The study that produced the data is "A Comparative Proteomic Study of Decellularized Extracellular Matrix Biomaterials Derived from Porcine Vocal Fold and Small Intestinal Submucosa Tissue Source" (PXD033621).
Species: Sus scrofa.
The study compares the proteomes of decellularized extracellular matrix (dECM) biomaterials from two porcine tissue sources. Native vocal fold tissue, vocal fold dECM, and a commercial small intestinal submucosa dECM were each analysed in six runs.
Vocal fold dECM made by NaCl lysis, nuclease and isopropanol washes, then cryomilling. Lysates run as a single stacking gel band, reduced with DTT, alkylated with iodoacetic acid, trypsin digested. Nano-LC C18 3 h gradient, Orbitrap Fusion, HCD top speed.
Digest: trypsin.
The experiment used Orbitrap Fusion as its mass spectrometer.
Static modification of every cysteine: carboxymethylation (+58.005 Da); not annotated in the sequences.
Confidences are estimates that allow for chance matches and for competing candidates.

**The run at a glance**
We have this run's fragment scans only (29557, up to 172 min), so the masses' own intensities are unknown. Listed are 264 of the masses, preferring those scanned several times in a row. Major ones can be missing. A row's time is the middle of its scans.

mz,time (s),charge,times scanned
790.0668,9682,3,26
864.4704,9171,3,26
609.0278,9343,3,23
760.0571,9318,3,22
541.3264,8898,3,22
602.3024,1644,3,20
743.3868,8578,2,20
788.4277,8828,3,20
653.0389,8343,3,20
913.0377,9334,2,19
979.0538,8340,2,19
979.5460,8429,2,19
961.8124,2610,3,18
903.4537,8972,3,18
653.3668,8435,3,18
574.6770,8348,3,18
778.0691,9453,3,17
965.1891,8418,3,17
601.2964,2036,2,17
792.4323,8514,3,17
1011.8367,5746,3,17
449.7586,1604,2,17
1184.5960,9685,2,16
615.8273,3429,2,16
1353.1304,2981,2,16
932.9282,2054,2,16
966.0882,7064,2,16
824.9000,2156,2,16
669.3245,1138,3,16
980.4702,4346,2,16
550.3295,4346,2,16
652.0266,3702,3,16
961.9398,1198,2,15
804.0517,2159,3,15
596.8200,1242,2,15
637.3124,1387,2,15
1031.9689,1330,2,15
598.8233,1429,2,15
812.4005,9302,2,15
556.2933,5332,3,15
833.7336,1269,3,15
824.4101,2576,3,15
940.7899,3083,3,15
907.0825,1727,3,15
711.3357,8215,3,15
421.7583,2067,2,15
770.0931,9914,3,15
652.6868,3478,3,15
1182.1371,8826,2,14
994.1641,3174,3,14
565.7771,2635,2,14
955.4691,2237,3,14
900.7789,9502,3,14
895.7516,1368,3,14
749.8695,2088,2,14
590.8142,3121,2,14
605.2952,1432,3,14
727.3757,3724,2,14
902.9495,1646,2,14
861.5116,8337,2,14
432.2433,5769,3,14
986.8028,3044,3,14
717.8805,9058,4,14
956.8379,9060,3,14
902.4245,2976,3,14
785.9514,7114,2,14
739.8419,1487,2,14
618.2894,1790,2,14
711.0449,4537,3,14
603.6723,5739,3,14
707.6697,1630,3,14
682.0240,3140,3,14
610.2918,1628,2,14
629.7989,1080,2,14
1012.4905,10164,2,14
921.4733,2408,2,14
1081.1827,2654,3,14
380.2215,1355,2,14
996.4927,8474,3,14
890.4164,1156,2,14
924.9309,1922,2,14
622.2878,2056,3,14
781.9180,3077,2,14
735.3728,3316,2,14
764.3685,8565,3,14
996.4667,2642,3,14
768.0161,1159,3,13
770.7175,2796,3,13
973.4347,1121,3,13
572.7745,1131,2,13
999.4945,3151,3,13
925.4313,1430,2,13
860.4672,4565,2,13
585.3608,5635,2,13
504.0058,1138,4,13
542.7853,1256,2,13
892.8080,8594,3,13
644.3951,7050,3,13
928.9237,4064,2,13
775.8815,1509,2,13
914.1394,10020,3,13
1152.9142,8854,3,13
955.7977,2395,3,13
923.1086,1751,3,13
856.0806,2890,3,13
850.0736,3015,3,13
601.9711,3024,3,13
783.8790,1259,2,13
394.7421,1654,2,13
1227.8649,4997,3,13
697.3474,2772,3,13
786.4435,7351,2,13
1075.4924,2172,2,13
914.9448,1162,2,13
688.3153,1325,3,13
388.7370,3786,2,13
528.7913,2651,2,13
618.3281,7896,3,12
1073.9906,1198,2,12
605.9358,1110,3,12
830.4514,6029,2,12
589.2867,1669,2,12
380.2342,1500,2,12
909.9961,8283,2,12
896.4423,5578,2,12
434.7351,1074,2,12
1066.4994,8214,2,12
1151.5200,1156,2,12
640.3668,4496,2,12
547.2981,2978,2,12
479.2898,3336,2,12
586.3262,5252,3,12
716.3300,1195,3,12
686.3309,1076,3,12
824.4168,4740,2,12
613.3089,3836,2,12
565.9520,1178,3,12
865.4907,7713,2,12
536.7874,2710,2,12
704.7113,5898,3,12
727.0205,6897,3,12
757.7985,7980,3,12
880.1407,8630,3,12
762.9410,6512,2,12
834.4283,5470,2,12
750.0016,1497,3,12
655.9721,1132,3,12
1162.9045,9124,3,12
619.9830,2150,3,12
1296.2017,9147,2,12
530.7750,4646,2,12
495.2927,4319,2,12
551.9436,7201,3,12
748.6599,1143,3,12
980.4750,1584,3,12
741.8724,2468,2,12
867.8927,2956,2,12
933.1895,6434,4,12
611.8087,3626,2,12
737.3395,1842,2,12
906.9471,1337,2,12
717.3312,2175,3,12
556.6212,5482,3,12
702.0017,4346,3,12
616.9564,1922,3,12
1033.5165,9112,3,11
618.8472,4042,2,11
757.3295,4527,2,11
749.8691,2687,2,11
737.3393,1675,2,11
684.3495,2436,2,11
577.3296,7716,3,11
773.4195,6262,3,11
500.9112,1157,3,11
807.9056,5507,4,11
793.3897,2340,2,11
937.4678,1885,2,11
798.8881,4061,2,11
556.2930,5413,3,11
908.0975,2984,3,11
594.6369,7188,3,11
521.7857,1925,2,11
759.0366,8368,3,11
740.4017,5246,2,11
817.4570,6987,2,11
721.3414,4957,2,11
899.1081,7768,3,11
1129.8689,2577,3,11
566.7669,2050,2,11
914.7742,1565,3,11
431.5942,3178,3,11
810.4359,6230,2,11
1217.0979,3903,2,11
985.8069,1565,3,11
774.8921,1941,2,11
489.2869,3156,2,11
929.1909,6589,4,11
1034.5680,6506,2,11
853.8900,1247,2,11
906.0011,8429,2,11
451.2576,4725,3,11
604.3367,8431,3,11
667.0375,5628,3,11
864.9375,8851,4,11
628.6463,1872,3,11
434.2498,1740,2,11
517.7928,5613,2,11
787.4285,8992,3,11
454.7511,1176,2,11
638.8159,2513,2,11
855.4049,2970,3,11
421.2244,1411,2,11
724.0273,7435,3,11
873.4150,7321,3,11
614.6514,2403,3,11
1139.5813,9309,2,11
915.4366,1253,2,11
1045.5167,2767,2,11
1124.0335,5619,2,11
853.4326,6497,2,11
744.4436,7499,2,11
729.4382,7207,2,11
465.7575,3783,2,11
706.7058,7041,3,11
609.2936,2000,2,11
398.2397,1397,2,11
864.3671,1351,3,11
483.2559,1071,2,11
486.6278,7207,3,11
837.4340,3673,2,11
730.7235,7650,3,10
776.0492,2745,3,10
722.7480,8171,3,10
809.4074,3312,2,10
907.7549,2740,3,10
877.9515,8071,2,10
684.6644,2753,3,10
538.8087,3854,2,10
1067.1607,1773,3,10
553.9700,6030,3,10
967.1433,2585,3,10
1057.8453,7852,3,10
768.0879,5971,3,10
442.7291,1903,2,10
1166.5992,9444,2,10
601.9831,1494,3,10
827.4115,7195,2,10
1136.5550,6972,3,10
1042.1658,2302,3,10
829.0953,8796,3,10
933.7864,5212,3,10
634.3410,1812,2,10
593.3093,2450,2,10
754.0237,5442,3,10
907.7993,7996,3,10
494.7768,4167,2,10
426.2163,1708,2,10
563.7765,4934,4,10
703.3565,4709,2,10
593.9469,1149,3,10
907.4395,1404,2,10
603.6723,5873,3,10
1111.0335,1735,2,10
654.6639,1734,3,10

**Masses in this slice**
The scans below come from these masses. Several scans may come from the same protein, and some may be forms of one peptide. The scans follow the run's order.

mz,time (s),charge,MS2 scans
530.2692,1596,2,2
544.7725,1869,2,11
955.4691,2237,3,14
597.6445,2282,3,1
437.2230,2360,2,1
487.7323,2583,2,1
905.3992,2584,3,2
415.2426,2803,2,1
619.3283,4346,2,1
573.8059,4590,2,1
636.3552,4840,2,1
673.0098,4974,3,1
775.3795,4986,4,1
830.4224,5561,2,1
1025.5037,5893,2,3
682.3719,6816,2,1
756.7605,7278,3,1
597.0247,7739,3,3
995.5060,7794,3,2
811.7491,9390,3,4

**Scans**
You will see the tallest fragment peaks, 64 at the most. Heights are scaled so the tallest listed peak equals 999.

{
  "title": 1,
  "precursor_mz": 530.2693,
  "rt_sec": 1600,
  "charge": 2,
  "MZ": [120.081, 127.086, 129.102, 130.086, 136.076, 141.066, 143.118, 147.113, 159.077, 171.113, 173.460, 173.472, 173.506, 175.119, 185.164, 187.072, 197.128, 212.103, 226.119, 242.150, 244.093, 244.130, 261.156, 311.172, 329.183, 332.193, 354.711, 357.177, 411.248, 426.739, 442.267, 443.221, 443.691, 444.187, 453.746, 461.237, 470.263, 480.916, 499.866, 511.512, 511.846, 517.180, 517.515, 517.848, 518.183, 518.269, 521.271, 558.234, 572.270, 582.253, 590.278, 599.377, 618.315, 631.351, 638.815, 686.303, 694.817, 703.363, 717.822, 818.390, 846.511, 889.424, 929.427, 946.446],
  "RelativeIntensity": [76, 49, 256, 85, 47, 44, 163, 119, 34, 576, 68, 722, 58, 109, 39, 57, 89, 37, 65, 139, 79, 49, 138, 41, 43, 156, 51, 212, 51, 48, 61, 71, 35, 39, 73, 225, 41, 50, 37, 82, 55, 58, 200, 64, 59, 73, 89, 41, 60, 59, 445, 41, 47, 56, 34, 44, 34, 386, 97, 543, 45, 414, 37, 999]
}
Best hit: LGADLEEANK (prob. 0.99)
Source protein: Lamin-B2 (A0A8D1BXB3)
Assignments: 129.10 is y1-H2O; 130.09 is y1-NH3; 143.12 is a2; 147.11 is y1; 159.08 is int(AD-CO); 171.11 is b2; 187.07 is int(AD); 242.15 is b3; 244.09 is int(GAD); 244.13 is y2-NH3; 261.16 is y2; 329.18 is a4; 332.19 is y3; 357.18 is b4; 442.27 is a5; 443.22 is y4-H2O; 461.24 is y4; 470.26 is b5; 572.27 is y5-H2O; 590.28 is y5; 703.36 is y6; 818.39 is y7; 889.42 is y8; 929.43 is y9-NH3; 946.45 is y9

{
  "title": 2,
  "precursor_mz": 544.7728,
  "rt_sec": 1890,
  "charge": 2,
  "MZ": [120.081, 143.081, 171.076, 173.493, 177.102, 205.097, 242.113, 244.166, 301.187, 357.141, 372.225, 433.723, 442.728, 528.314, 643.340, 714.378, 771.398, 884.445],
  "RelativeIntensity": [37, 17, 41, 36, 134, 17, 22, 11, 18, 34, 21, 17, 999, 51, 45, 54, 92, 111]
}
Best hit: no reliable match

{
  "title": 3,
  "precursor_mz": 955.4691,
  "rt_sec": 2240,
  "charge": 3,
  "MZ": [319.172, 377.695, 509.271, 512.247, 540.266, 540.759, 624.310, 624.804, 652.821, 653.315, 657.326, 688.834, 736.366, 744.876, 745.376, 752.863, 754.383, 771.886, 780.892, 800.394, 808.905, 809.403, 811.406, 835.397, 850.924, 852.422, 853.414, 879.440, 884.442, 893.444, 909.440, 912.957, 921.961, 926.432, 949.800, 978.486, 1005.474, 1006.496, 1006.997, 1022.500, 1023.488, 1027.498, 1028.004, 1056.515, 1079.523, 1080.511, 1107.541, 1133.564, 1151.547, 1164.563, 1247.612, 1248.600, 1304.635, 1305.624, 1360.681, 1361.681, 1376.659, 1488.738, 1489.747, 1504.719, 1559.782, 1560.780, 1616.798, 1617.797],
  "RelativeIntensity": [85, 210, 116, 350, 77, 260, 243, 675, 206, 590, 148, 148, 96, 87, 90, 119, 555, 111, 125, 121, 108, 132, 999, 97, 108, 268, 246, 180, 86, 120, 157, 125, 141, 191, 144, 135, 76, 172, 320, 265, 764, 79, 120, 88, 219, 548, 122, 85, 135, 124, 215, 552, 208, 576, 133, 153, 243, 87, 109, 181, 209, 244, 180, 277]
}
Best hit: unidentified

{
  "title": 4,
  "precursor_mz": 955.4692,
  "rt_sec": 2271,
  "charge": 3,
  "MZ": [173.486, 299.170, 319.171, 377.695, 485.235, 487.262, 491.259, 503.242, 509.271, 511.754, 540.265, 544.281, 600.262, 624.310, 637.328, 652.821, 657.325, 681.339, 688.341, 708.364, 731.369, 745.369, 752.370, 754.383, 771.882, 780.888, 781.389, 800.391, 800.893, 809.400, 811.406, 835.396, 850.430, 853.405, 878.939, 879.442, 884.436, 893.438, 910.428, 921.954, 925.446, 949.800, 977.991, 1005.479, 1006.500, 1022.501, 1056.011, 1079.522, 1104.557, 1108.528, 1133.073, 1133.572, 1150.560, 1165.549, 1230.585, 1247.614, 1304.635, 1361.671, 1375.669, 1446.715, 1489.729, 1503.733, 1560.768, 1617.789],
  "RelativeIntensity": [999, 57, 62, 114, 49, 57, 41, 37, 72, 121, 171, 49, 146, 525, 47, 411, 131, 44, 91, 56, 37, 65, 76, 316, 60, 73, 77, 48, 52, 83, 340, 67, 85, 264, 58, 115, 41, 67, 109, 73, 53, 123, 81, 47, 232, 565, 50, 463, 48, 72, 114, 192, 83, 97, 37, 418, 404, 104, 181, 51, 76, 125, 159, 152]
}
Best hit: not identified

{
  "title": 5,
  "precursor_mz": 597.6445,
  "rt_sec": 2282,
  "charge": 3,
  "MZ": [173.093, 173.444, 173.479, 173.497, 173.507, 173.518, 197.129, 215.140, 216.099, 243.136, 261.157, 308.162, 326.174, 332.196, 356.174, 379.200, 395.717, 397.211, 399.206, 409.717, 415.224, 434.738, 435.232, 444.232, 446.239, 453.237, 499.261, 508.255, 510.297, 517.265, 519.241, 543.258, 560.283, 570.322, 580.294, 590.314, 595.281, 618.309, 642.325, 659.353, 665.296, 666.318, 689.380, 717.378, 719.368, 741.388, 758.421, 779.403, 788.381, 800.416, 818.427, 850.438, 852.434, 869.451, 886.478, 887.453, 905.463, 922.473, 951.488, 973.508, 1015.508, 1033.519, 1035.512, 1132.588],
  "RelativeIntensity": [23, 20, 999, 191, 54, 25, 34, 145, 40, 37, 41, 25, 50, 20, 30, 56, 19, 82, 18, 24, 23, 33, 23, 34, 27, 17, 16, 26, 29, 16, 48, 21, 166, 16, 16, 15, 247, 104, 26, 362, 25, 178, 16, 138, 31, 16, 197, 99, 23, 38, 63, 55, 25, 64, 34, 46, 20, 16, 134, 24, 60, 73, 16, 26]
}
Best hit: FAHYVVTSQVVNNANK (prob. 0.99)
Source protein: a variant or close relative of Inter-alpha-trypsin inhibitor heavy chain H1 (ITIH1, Q29052)
Assignments: 261.16 is y2; 332.20 is y3; 356.17 is b3; 409.72 is b7^2; 435.23 is y8-NH3^2; 444.23 is b8-H2O^2; 446.24 is y4; 453.24 is b8^2; 508.26 is b9-H2O^2; 517.27 is b9^2; 519.24 is b4; 543.26 is y5-NH3; 560.28 is y5; 590.31 is a5; 618.31 is b5; 642.33 is y6-NH3; 659.35 is y6; 689.38 is a6; 717.38 is b6; 741.39 is y7-NH3; 758.42 is y7; 800.42 is b7-H2O; 818.43 is b7; 869.45 is y8-NH3; 886.48 is y8; 887.45 is b8-H2O; 905.46 is b8; 973.51 is y9; 1015.51 is b9-H2O; 1033.52 is b9; 1132.59 is b10

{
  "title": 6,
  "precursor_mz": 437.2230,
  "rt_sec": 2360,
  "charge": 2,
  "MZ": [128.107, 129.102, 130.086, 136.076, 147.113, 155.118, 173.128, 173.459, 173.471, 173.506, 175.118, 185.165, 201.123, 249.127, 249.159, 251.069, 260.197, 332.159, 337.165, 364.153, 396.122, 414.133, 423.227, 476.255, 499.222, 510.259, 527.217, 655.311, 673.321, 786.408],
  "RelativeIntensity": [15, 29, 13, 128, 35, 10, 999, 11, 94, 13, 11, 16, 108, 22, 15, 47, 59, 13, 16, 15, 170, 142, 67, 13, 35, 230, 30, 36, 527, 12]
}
Best hit: SLYSM(diox)IK (prob. 0.90)
Source protein: Annexin (A0A8D0RSK3)
Assignments: 129.10 is y1-H2O; 130.09 is y1-NH3; 136.08 is imm. Y; 147.11 is y1; 173.13 is a2; 201.12 is b2; 251.07 is int(SM(diox)); 260.20 is y2; 337.17 is y5^2; 364.15 is int(SM(diox)I); 396.12 is int(YSM(diox)-H2O); 414.13 is int(YSM(diox)); 423.23 is y3; 510.26 is y4; 527.22 is int(LYSM(diox)); 655.31 is y5-H2O; 673.32 is y5; 786.41 is y6

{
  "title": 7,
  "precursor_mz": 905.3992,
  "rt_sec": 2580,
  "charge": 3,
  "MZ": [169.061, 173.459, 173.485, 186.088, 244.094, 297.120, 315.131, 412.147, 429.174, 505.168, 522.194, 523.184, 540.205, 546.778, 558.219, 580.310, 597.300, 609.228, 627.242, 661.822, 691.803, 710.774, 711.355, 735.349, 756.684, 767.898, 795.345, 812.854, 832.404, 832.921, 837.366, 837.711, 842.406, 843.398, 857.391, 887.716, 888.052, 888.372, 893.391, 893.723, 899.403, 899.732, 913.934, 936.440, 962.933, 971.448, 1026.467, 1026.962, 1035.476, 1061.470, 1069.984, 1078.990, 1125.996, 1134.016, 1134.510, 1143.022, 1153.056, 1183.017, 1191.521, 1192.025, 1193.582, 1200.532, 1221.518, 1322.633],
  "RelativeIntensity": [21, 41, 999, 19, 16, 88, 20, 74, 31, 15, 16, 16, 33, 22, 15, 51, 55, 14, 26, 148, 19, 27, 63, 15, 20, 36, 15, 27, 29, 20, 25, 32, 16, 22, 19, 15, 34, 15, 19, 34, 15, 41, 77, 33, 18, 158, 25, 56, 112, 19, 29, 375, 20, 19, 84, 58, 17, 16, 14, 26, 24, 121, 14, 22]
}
Best hit: EGQDQSQDM(diox)ELVETRPSGDGTFQK (prob. 0.90)
Source protein: MHC class I antigen (PC1, O19242)
Assignments: 169.06 is b2-H2O; 186.09 is int(GQ); 244.09 is int(QD); 297.12 is b3-H2O; 315.13 is b3; 412.15 is b4-H2O; 429.17 is int(GQDQ); 540.21 is b5-H2O; 546.78 is y10^2; 558.22 is b5; 580.31 is y5; 597.30 is y11^2; 627.24 is b6-H2O; 661.82 is y12^2; 711.36 is y13^2; 767.90 is y14^2; 899.40 is parent-H2O^3; 899.73 is parent-NH3^3; 913.93 is y16^2; 936.44 is y9; 962.93 is y17-NH3^2; 971.45 is y17^2; 1026.47 is y18-H2O^2; 1026.96 is y18-NH3^2; 1035.48 is y18^2; 1069.98 is y19-H2O^2; 1078.99 is y19^2; 1134.02 is y20-H2O^2; 1134.51 is y20-NH3^2; 1143.02 is y20^2; 1191.52 is y21-H2O^2; 1192.03 is y21-NH3^2; 1193.58 is y11; 1200.53 is y21^2; 1322.63 is y12

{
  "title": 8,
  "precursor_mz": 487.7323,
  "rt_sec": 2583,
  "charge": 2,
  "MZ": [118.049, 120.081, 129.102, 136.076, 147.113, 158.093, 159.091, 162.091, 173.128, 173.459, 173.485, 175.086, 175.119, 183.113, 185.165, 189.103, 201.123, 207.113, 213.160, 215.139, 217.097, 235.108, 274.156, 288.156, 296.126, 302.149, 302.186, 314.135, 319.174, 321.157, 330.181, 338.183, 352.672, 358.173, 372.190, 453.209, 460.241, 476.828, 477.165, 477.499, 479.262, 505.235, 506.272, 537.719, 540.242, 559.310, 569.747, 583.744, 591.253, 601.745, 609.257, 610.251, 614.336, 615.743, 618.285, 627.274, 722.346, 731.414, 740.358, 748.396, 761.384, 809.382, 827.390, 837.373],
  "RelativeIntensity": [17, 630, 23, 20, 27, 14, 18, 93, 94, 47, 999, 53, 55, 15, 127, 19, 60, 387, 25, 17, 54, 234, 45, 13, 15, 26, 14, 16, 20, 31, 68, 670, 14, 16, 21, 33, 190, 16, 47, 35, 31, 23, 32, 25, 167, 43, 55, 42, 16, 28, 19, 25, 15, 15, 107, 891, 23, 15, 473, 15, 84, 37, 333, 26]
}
Best hit: FSISSDYR (prob. 0.99)
Source protein: Serpin domain-containing protein (A0A8D1KS61)
Assignments: 120.08 is imm. F; 136.08 is imm. Y; 158.09 is y1-NH3; 173.13 is int(SI-CO); 175.12 is y1; 183.11 is int(SI-H2O); 201.12 is int(SI); 207.11 is a2; 217.10 is b2-H2O; 235.11 is b2; 288.16 is int(SIS); 321.16 is y2-NH3; 330.18 is b3-H2O; 338.18 is y2; 453.21 is y3; 540.24 is y4; 609.26 is y5-H2O; 610.25 is y5-NH3; 627.27 is y5; 722.35 is y6-H2O; 740.36 is y6; 809.38 is y7-H2O; 827.39 is y7

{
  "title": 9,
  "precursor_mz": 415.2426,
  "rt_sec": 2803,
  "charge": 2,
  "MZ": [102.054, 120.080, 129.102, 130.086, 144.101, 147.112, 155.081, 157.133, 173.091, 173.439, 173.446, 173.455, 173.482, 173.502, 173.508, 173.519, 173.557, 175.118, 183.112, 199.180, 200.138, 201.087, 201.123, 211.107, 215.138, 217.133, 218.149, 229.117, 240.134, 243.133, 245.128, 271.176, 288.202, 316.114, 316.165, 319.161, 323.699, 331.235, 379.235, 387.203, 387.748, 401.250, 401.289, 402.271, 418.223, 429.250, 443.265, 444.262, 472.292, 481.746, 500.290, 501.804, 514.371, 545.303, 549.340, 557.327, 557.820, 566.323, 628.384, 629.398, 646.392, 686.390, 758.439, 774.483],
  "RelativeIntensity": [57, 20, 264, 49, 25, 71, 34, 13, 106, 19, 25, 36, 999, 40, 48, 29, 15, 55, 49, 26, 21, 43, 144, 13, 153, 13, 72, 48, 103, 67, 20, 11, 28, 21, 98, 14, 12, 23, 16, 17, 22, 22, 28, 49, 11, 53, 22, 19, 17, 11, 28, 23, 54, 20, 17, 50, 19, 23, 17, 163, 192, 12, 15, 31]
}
Best hit: AEDLLLR (prob. 0.90)
Source protein: Extended synaptotagmin-1 (A0A4X1W947)
Assignments: 102.05 is imm. E; 173.09 is a2; 175.12 is y1; 201.09 is b2; 271.18 is y2-NH3; 288.20 is y2; 316.11 is b3; 401.29 is y3; 514.37 is y4; 629.40 is y5; 758.44 is y6
Probable co-eluting peptide: IEVEKPFAIAK, 3+, precursor 415.58. Ions: 147.11 is y1; 218.15 is y2; 243.13 is b2; 331.24 is y3; 402.27 is y4; 549.34 is y5; 646.39 is y6; 774.48 is y7

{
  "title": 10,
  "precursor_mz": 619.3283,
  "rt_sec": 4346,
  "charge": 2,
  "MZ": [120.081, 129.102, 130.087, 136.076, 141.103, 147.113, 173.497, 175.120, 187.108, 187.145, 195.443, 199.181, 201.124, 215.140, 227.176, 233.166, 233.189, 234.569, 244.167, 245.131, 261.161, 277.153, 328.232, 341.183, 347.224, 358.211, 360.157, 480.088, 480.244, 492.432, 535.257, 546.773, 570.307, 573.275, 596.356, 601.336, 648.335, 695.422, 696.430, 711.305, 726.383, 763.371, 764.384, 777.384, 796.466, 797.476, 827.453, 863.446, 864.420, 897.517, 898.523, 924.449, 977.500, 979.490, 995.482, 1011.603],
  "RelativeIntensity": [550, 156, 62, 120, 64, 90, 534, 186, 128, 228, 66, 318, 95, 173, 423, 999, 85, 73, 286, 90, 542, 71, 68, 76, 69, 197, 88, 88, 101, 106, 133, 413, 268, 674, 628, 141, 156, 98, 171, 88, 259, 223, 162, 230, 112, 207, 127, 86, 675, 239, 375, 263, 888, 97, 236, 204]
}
Best hit: LFLTM(diox)EINPK (prob. 0.85)
Source protein: Cytoplasmic dynein 1 heavy chain 1 (A0A480ITF4)
Assignments: 120.08 is imm. F; 129.10 is y1-H2O; 130.09 is y1-NH3; 147.11 is y1; 233.17 is a2; 244.17 is y2; 261.16 is b2; 341.18 is y3-NH3; 358.21 is y3; 763.37 is y6; 864.42 is y7; 977.50 is y8

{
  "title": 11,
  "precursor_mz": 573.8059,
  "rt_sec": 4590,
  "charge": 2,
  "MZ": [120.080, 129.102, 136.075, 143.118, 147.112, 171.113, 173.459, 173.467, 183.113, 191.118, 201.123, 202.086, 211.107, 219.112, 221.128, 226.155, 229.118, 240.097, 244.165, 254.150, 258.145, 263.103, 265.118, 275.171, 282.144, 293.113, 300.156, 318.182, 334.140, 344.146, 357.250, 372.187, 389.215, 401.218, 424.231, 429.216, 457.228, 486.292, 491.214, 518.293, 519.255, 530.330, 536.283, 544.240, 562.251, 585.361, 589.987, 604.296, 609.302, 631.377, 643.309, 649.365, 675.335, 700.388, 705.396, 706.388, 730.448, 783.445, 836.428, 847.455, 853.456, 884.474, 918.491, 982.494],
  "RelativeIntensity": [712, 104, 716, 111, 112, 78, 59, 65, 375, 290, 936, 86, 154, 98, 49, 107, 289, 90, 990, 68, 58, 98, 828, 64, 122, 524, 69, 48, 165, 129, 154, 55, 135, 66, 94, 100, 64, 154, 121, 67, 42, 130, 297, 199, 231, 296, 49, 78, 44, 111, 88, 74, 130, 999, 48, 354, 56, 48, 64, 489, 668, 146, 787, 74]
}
Best hit: EVAFDVEIPK (prob. 0.99)
Source protein: Inter-alpha-trypsin inhibitor heavy chain H1 (ITIH1, Q29052)
Assignments: 120.08 is imm. F; 129.10 is y1-H2O; 143.12 is int(VA-CO); 147.11 is y1; 171.11 is int(VA); 191.12 is int(AF-CO); 201.12 is a2; 211.11 is b2-H2O; 219.11 is int(AF); 226.16 is y2-H2O; 229.12 is b2; 244.17 is y2; 263.10 is int(FD); 282.14 is b3-H2O; 300.16 is b3; 318.18 is int(VAF); 334.14 is int(AFD); 344.15 is int(DVE); 357.25 is y3; 424.23 is y7^2; 429.22 is b4-H2O; 457.23 is int(DVEI); 486.29 is y4; 491.21 is int(FDVE); 544.24 is b5-H2O; 562.25 is b5; 585.36 is y5; 643.31 is b6-H2O; 700.39 is y6; 847.46 is y7; 918.49 is y8; 982.49 is b9-H2O
Probable co-eluting peptide: YEFGIFNQK, 2+, precursor 573.28. Ions: 275.17 is y2; 293.11 is b2; 389.22 is y3; 536.28 is y4; 649.37 is y5; 706.39 is y6; 853.46 is y7

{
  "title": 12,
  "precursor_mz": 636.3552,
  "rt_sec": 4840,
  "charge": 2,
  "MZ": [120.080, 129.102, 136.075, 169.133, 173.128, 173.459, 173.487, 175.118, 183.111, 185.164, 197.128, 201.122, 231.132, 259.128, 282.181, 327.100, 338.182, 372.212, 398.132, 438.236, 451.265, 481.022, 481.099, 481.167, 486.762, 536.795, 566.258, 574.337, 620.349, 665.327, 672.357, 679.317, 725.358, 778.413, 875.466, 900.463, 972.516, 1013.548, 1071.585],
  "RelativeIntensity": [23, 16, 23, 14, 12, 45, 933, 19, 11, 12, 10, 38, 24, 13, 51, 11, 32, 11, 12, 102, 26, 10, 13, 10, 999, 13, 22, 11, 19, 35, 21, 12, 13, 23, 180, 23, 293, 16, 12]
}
Best hit: LSVPPLVEVM(diox)R (prob. 0.85)
Source protein: Basal cell adhesion molecule (BCAM, I3L9I6)
Assignments: 169.13 is int(VP-CO); 173.13 is a2; 175.12 is y1; 183.11 is b2-H2O; 197.13 is int(VP); 201.12 is b2; 282.18 is b3-H2O; 438.24 is y7^2; 486.76 is y8^2; 566.26 is y4; 665.33 is y5; 778.41 is y6; 875.47 is y7; 972.52 is y8; 1071.59 is y9

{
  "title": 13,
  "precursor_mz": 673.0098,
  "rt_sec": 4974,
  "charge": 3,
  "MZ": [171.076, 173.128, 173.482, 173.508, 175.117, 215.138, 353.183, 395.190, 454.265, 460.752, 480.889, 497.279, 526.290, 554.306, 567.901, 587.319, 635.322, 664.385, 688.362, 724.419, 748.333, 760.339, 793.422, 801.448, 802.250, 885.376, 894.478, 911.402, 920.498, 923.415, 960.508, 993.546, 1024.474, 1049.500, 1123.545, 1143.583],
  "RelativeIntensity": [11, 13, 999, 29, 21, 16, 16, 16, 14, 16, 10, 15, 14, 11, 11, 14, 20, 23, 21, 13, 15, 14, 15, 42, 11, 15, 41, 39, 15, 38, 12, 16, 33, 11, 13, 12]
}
Best hit: AM(diox)REDLYLVTETLTTTK (prob. 0.35)
Source protein: Gasdermin B (GSDMB, I3LUA2), if the peptide is right
Assignments: 497.28 is y9^2; 664.39 is y6; 748.33 is b6; 793.42 is y7; 894.48 is y8; 911.40 is b7; 993.55 is y9; 1024.47 is b8; 1123.55 is b9

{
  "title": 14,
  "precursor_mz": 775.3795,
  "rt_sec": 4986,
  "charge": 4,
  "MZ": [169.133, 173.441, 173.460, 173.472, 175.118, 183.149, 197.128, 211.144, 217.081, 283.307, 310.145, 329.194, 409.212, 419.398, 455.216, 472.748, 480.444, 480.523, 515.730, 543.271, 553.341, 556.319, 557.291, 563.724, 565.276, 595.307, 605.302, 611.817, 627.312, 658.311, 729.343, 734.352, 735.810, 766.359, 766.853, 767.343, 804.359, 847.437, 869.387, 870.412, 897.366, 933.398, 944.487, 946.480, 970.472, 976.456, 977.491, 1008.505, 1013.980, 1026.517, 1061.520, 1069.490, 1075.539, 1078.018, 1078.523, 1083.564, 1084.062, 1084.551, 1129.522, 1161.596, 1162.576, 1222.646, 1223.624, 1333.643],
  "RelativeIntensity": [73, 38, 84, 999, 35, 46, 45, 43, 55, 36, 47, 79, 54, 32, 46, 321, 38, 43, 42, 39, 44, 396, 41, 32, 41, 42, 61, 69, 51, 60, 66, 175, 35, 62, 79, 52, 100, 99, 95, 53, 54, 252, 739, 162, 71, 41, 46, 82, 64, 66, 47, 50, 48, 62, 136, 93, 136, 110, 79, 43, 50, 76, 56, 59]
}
Best hit: GM(ox)ADKDGLEPVIDKPLEDSQPLEM(diox)LGPR (prob. 0.40)
Source protein: Inter-alpha-trypsin inhibitor heavy chain H1 (ITIH1, Q29052), if the peptide is right
Assignments: 175.12 is y1; 329.19 is y3; 455.22 is int(PLED); 472.75 is y8^2; 515.73 is b10^2; 605.30 is y5; 734.35 is y6; 804.36 is b8; 847.44 is y7; 933.40 is b9; 944.49 is y8; 970.47 is b18^2; 1013.98 is b19^2; 1026.52 is y18-NH3^2; 1078.02 is b20^2; 1078.52 is b20^2 M+1; 1083.56 is y19^2; 1084.06 is y19^2 M+1; 1129.52 is b11

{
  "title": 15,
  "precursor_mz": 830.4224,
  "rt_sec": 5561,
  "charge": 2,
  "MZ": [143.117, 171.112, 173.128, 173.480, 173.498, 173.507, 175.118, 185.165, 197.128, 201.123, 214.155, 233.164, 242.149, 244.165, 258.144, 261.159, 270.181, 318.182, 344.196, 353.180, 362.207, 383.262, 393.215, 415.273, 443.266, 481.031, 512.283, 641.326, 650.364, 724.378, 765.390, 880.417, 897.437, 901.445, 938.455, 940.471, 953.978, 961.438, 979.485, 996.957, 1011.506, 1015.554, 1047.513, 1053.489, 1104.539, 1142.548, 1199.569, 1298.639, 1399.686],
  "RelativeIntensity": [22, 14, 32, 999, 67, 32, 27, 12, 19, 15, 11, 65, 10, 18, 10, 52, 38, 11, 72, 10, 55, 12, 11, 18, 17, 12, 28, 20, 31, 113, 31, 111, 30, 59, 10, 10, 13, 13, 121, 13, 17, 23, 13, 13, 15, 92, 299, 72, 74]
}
Best hit: FLTVGYVDDTQFVR (prob. 0.50); else FITVGYVDDTQFVR (prob. 0.50)
Source protein: a variant or close relative of MHC class I antigen (PC1, O19242)
Assignments (first sequence): 175.12 is y1; 233.16 is a2; 258.14 is int(TVG); 261.16 is b2; 344.20 is b3-H2O; 362.21 is b3; 443.27 is b4-H2O; 650.36 is y5; 765.39 is y6; 880.42 is y7; 979.49 is y8; 1142.55 is y9; 1199.57 is y10; 1298.64 is y11; 1399.69 is y12

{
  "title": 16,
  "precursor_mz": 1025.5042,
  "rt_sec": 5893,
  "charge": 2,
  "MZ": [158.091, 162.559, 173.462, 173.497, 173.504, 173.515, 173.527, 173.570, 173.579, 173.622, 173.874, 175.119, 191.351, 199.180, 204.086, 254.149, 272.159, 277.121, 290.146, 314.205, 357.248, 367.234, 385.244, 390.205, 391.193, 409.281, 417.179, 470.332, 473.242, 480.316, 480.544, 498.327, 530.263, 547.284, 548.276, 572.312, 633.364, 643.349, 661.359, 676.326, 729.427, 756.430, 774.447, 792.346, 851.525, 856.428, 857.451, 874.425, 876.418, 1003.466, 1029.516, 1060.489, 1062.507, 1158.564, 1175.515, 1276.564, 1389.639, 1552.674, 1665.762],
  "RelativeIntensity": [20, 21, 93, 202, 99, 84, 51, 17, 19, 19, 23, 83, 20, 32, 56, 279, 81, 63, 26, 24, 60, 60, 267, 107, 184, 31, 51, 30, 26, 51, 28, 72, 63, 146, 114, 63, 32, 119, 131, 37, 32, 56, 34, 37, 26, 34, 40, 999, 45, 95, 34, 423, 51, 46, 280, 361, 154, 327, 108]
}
Best hit: ASILIM(diox)LTDGEPTEGVTDR (prob. 0.90)
Source protein: Inter-alpha-trypsin inhibitor heavy chain H1 (ITIH1, Q29052)
Assignments: 158.09 is y1-NH3; 175.12 is y1; 254.15 is b3-H2O; 272.16 is b3; 277.12 is int(IM(diox)); 290.15 is y2; 314.21 is int(SIL); 357.25 is a4; 367.23 is b4-H2O; 385.24 is b4; 390.21 is int(LIM(diox)); 391.19 is y3; 470.33 is a5; 480.32 is b5-H2O; 498.33 is b5; 547.28 is y5; 633.36 is a6; 643.35 is b6-H2O; 661.36 is b6; 676.33 is y6; 756.43 is b7-H2O; 774.45 is b7; 874.43 is y8; 1003.47 is y9; 1060.49 is y10; 1158.56 is b11-H2O; 1175.52 is y11; 1276.56 is y12; 1389.64 is y13; 1552.67 is y14; 1665.76 is y15

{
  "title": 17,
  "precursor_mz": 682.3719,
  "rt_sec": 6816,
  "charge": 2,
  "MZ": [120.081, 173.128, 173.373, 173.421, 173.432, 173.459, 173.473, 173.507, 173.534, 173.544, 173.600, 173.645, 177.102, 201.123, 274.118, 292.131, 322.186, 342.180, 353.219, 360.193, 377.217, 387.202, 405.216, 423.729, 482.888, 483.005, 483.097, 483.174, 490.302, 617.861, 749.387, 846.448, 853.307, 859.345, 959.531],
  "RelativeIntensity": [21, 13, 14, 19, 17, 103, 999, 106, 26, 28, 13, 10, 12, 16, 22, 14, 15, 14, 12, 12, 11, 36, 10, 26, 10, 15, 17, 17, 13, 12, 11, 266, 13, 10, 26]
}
Best hit: GFSLLPGLQEFR (prob. 0.90)
Source protein: Angiotensinogen (A0A8D0SIG4)
Assignments: 120.08 is imm. F; 177.10 is a2; 274.12 is b3-H2O; 292.13 is b3; 322.19 is y2; 377.22 is a4; 387.20 is b4-H2O; 405.22 is b4; 423.73 is y7^2; 749.39 is y6; 846.45 is y7; 959.53 is y8

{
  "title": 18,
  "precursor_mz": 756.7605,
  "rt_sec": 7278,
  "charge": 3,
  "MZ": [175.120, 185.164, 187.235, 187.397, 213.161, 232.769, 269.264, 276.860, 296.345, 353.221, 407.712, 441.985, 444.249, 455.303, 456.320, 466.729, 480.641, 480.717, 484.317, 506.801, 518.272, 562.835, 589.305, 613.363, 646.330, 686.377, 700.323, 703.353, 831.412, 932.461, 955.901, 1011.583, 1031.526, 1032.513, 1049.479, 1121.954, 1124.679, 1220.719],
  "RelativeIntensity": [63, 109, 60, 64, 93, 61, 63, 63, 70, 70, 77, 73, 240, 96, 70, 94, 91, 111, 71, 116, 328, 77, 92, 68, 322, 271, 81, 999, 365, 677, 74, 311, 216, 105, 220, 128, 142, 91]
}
Best hit: VLSALQTIQGLLVTQGGAGSQAR (prob. 0.99)
Source protein: Angiotensinogen (A0A8D0SIG4)
Assignments: 175.12 is y1; 185.16 is a2; 213.16 is b2; 353.22 is b4-H2O; 456.32 is a5; 466.73 is y10^2; 484.32 is b5; 518.27 is y5; 589.31 is y6; 646.33 is y7; 703.35 is y8; 831.41 is y9; 932.46 is y10; 1011.58 is b10; 1031.53 is y11; 1124.68 is b11

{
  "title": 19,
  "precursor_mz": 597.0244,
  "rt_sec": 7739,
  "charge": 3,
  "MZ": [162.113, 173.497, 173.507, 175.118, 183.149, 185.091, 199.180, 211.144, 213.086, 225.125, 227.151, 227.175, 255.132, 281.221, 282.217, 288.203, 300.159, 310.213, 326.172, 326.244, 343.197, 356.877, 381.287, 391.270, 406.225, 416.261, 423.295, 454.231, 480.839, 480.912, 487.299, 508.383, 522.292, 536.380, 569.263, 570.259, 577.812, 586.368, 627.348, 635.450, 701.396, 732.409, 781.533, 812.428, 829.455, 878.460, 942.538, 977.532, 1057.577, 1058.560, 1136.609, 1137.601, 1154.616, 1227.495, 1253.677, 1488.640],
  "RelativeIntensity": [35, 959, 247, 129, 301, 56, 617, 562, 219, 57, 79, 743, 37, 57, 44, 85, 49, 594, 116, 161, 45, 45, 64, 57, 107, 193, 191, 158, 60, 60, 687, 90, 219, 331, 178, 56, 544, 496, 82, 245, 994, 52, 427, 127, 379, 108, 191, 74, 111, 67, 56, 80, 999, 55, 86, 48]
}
Best hit: LLVPLVPDLQDVAQLR (prob. 0.99)
Source protein: Extended synaptotagmin-1 (A0A4X1W947)
Assignments: 175.12 is y1; 183.15 is int(PL-CO); 185.09 is int(PD-CO); 199.18 is a2; 211.14 is int(PL); 213.09 is int(PD); 227.18 is b2; 288.20 is y2; 310.21 is int(LVP); 326.17 is int(PDL); 326.24 is b3; 406.23 is y7-H2O^2; 416.26 is y3; 423.30 is b4; 454.23 is int(PDLQ); 487.30 is y4; 508.38 is a5; 522.29 is int(PLVPD); 536.38 is b5; 577.81 is y10^2; 586.37 is y5; 627.35 is y11^2; 635.45 is b6; 701.40 is y6; 732.41 is y13^2; 812.43 is y7-NH3; 829.46 is y7; 942.54 is y8; 1136.61 is y10-H2O; 1137.60 is y10-NH3; 1154.62 is y10; 1253.68 is y11

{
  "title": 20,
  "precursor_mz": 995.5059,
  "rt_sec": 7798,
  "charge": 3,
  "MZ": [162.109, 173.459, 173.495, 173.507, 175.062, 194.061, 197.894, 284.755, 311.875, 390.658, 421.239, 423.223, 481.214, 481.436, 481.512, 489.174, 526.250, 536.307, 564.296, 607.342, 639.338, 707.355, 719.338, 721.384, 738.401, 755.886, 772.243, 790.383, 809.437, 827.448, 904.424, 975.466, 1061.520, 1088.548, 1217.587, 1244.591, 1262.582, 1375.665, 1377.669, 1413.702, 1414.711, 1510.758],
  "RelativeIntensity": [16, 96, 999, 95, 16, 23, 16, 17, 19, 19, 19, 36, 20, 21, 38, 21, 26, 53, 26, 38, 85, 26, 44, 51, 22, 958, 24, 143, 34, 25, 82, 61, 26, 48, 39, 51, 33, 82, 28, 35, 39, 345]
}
Best hit: EAIETIVAAM(diox)SNLVPPVELANPENQFR (prob. 0.40)
Source protein: Guanine nucleotide-binding protein G(s) subunit alpha (A0A480UPA5), if the peptide is right
Assignments: 423.22 is int(PPVE); 526.25 is b5-H2O; 536.31 is int(PPVEL); 564.30 is y4; 607.34 is int(PPVELA); 639.34 is b6-H2O; 707.36 is y12^2; 738.40 is b7-H2O; 755.89 is y13^2; 790.38 is y6; 809.44 is b8-H2O; 827.45 is b8; 904.42 is y7; 975.47 is y8; 1061.52 is b10; 1088.55 is y9; 1217.59 is y10; 1244.59 is b12-H2O; 1262.58 is b12; 1375.67 is b13; 1413.70 is y12; 1414.71 is y12 M+1; 1510.76 is y13

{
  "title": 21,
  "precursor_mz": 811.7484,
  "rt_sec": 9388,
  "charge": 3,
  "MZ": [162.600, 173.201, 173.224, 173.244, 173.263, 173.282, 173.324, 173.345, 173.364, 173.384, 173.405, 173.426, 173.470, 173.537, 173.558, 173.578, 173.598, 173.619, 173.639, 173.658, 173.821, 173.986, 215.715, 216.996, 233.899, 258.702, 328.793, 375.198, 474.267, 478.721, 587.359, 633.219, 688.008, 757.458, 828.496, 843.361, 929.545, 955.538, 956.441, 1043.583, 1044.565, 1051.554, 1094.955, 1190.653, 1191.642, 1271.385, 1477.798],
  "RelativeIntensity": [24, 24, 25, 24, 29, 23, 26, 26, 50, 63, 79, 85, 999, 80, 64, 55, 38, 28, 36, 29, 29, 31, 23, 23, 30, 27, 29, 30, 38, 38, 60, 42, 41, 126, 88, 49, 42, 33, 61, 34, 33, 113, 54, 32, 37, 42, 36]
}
Best hit: M(diox)EGPADPLISSLFNTAGILVEAR (prob. 0.85)
Source protein: Gasdermin B (GSDMB, I3LUA2)
Assignments: 375.20 is y3; 474.27 is y4; 587.36 is y5; 633.22 is b6; 757.46 is y7; 828.50 is y8; 843.36 is b8; 929.55 is y9; 956.44 is b9; 1043.58 is y10; 1190.65 is y11; 1477.80 is y14

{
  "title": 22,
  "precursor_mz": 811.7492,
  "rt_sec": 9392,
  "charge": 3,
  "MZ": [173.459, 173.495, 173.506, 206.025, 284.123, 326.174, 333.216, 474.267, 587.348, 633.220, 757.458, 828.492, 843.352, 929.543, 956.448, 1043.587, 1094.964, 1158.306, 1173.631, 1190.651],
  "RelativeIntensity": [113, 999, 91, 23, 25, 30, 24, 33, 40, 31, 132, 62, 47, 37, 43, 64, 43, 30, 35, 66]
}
Best hit: M(diox)EGPADPLISSLFNTAGILVEAR (prob. 0.35)
Source protein: Gasdermin B (GSDMB, I3LUA2), if the peptide is right
Assignments: 284.12 is int(EGP); 326.17 is int(DPL); 474.27 is y4; 587.35 is y5; 633.22 is b6; 757.46 is y7; 828.49 is y8; 843.35 is b8; 929.54 is y9; 956.45 is b9; 1043.59 is y10; 1173.63 is y11-NH3; 1190.65 is y11

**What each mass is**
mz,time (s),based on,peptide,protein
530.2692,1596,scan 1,LGADLEEANK,Lamin-B2 (A0A8D1BXB3)
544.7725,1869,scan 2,unlabelled,-
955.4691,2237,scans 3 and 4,unlabelled,-
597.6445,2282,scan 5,FAHYVVTSQVVNNANK,a variant or close relative of ITIH1
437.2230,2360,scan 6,SLYSM(diox)IK,Annexin (A0A8D0RSK3)
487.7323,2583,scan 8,FSISSDYR,Serpin domain-containing protein (A0A8D1KS61)
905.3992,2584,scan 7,EGQDQSQDM(diox)ELVETRPSGDGTFQK,PC1
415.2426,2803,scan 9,AEDLLLR,Extended synaptotagmin-1 (A0A4X1W947)
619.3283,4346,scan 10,LFLTM(diox)EINPK,Cytoplasmic dynein 1 heavy chain 1 (A0A480ITF4)
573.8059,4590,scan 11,EVAFDVEIPK,ITIH1
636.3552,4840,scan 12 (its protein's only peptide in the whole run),LSVPPLVEVM(diox)R,BCAM (rests on one peptide)
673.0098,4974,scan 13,AM(diox)REDLYLVTETLTTTK (only a guess),"GSDMB, if the peptide is right"
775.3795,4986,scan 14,GM(ox)ADKDGLEPVIDKPLEDSQPLEM(diox)LGPR (only a guess),"ITIH1, if the peptide is right"
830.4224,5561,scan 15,FLTVGYVDDTQFVR (I or L uncertain),a variant or close relative of PC1
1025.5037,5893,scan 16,ASILIM(diox)LTDGEPTEGVTDR,ITIH1
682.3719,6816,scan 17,GFSLLPGLQEFR,Angiotensinogen (A0A8D0SIG4)
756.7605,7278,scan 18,VLSALQTIQGLLVTQGGAGSQAR,Angiotensinogen (A0A8D0SIG4)
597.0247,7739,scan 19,LLVPLVPDLQDVAQLR,Extended synaptotagmin-1 (A0A4X1W947)
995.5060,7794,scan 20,EAIETIVAAM(diox)SNLVPPVELANPENQFR (only a guess),"Guanine nucleotide-binding protein G(s) subunit alpha (A0A480UPA5), if the peptide is right"
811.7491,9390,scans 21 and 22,M(diox)EGPADPLISSLFNTAGILVEAR,GSDMB

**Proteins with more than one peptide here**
- Scans 5, 11 and 16: 3 peptides of Inter-alpha-trypsin inhibitor heavy chain H1 (ITIH1, Q29052) or of its close relatives. Scan 14 may belong here too.
- Scans 7 and 15: 2 peptides of MHC class I antigen (PC1, O19242) or of its close relatives.
- Scans 9 and 19: 2 peptides of Extended synaptotagmin-1 (A0A4X1W947). These scans cover residues 306-321 and 815-821 of its 1109 residues.
- Scans 17 and 18: 2 peptides of Angiotensinogen (A0A8D0SIG4). These scans cover residues 170-192 and 280-291 of its 500 residues.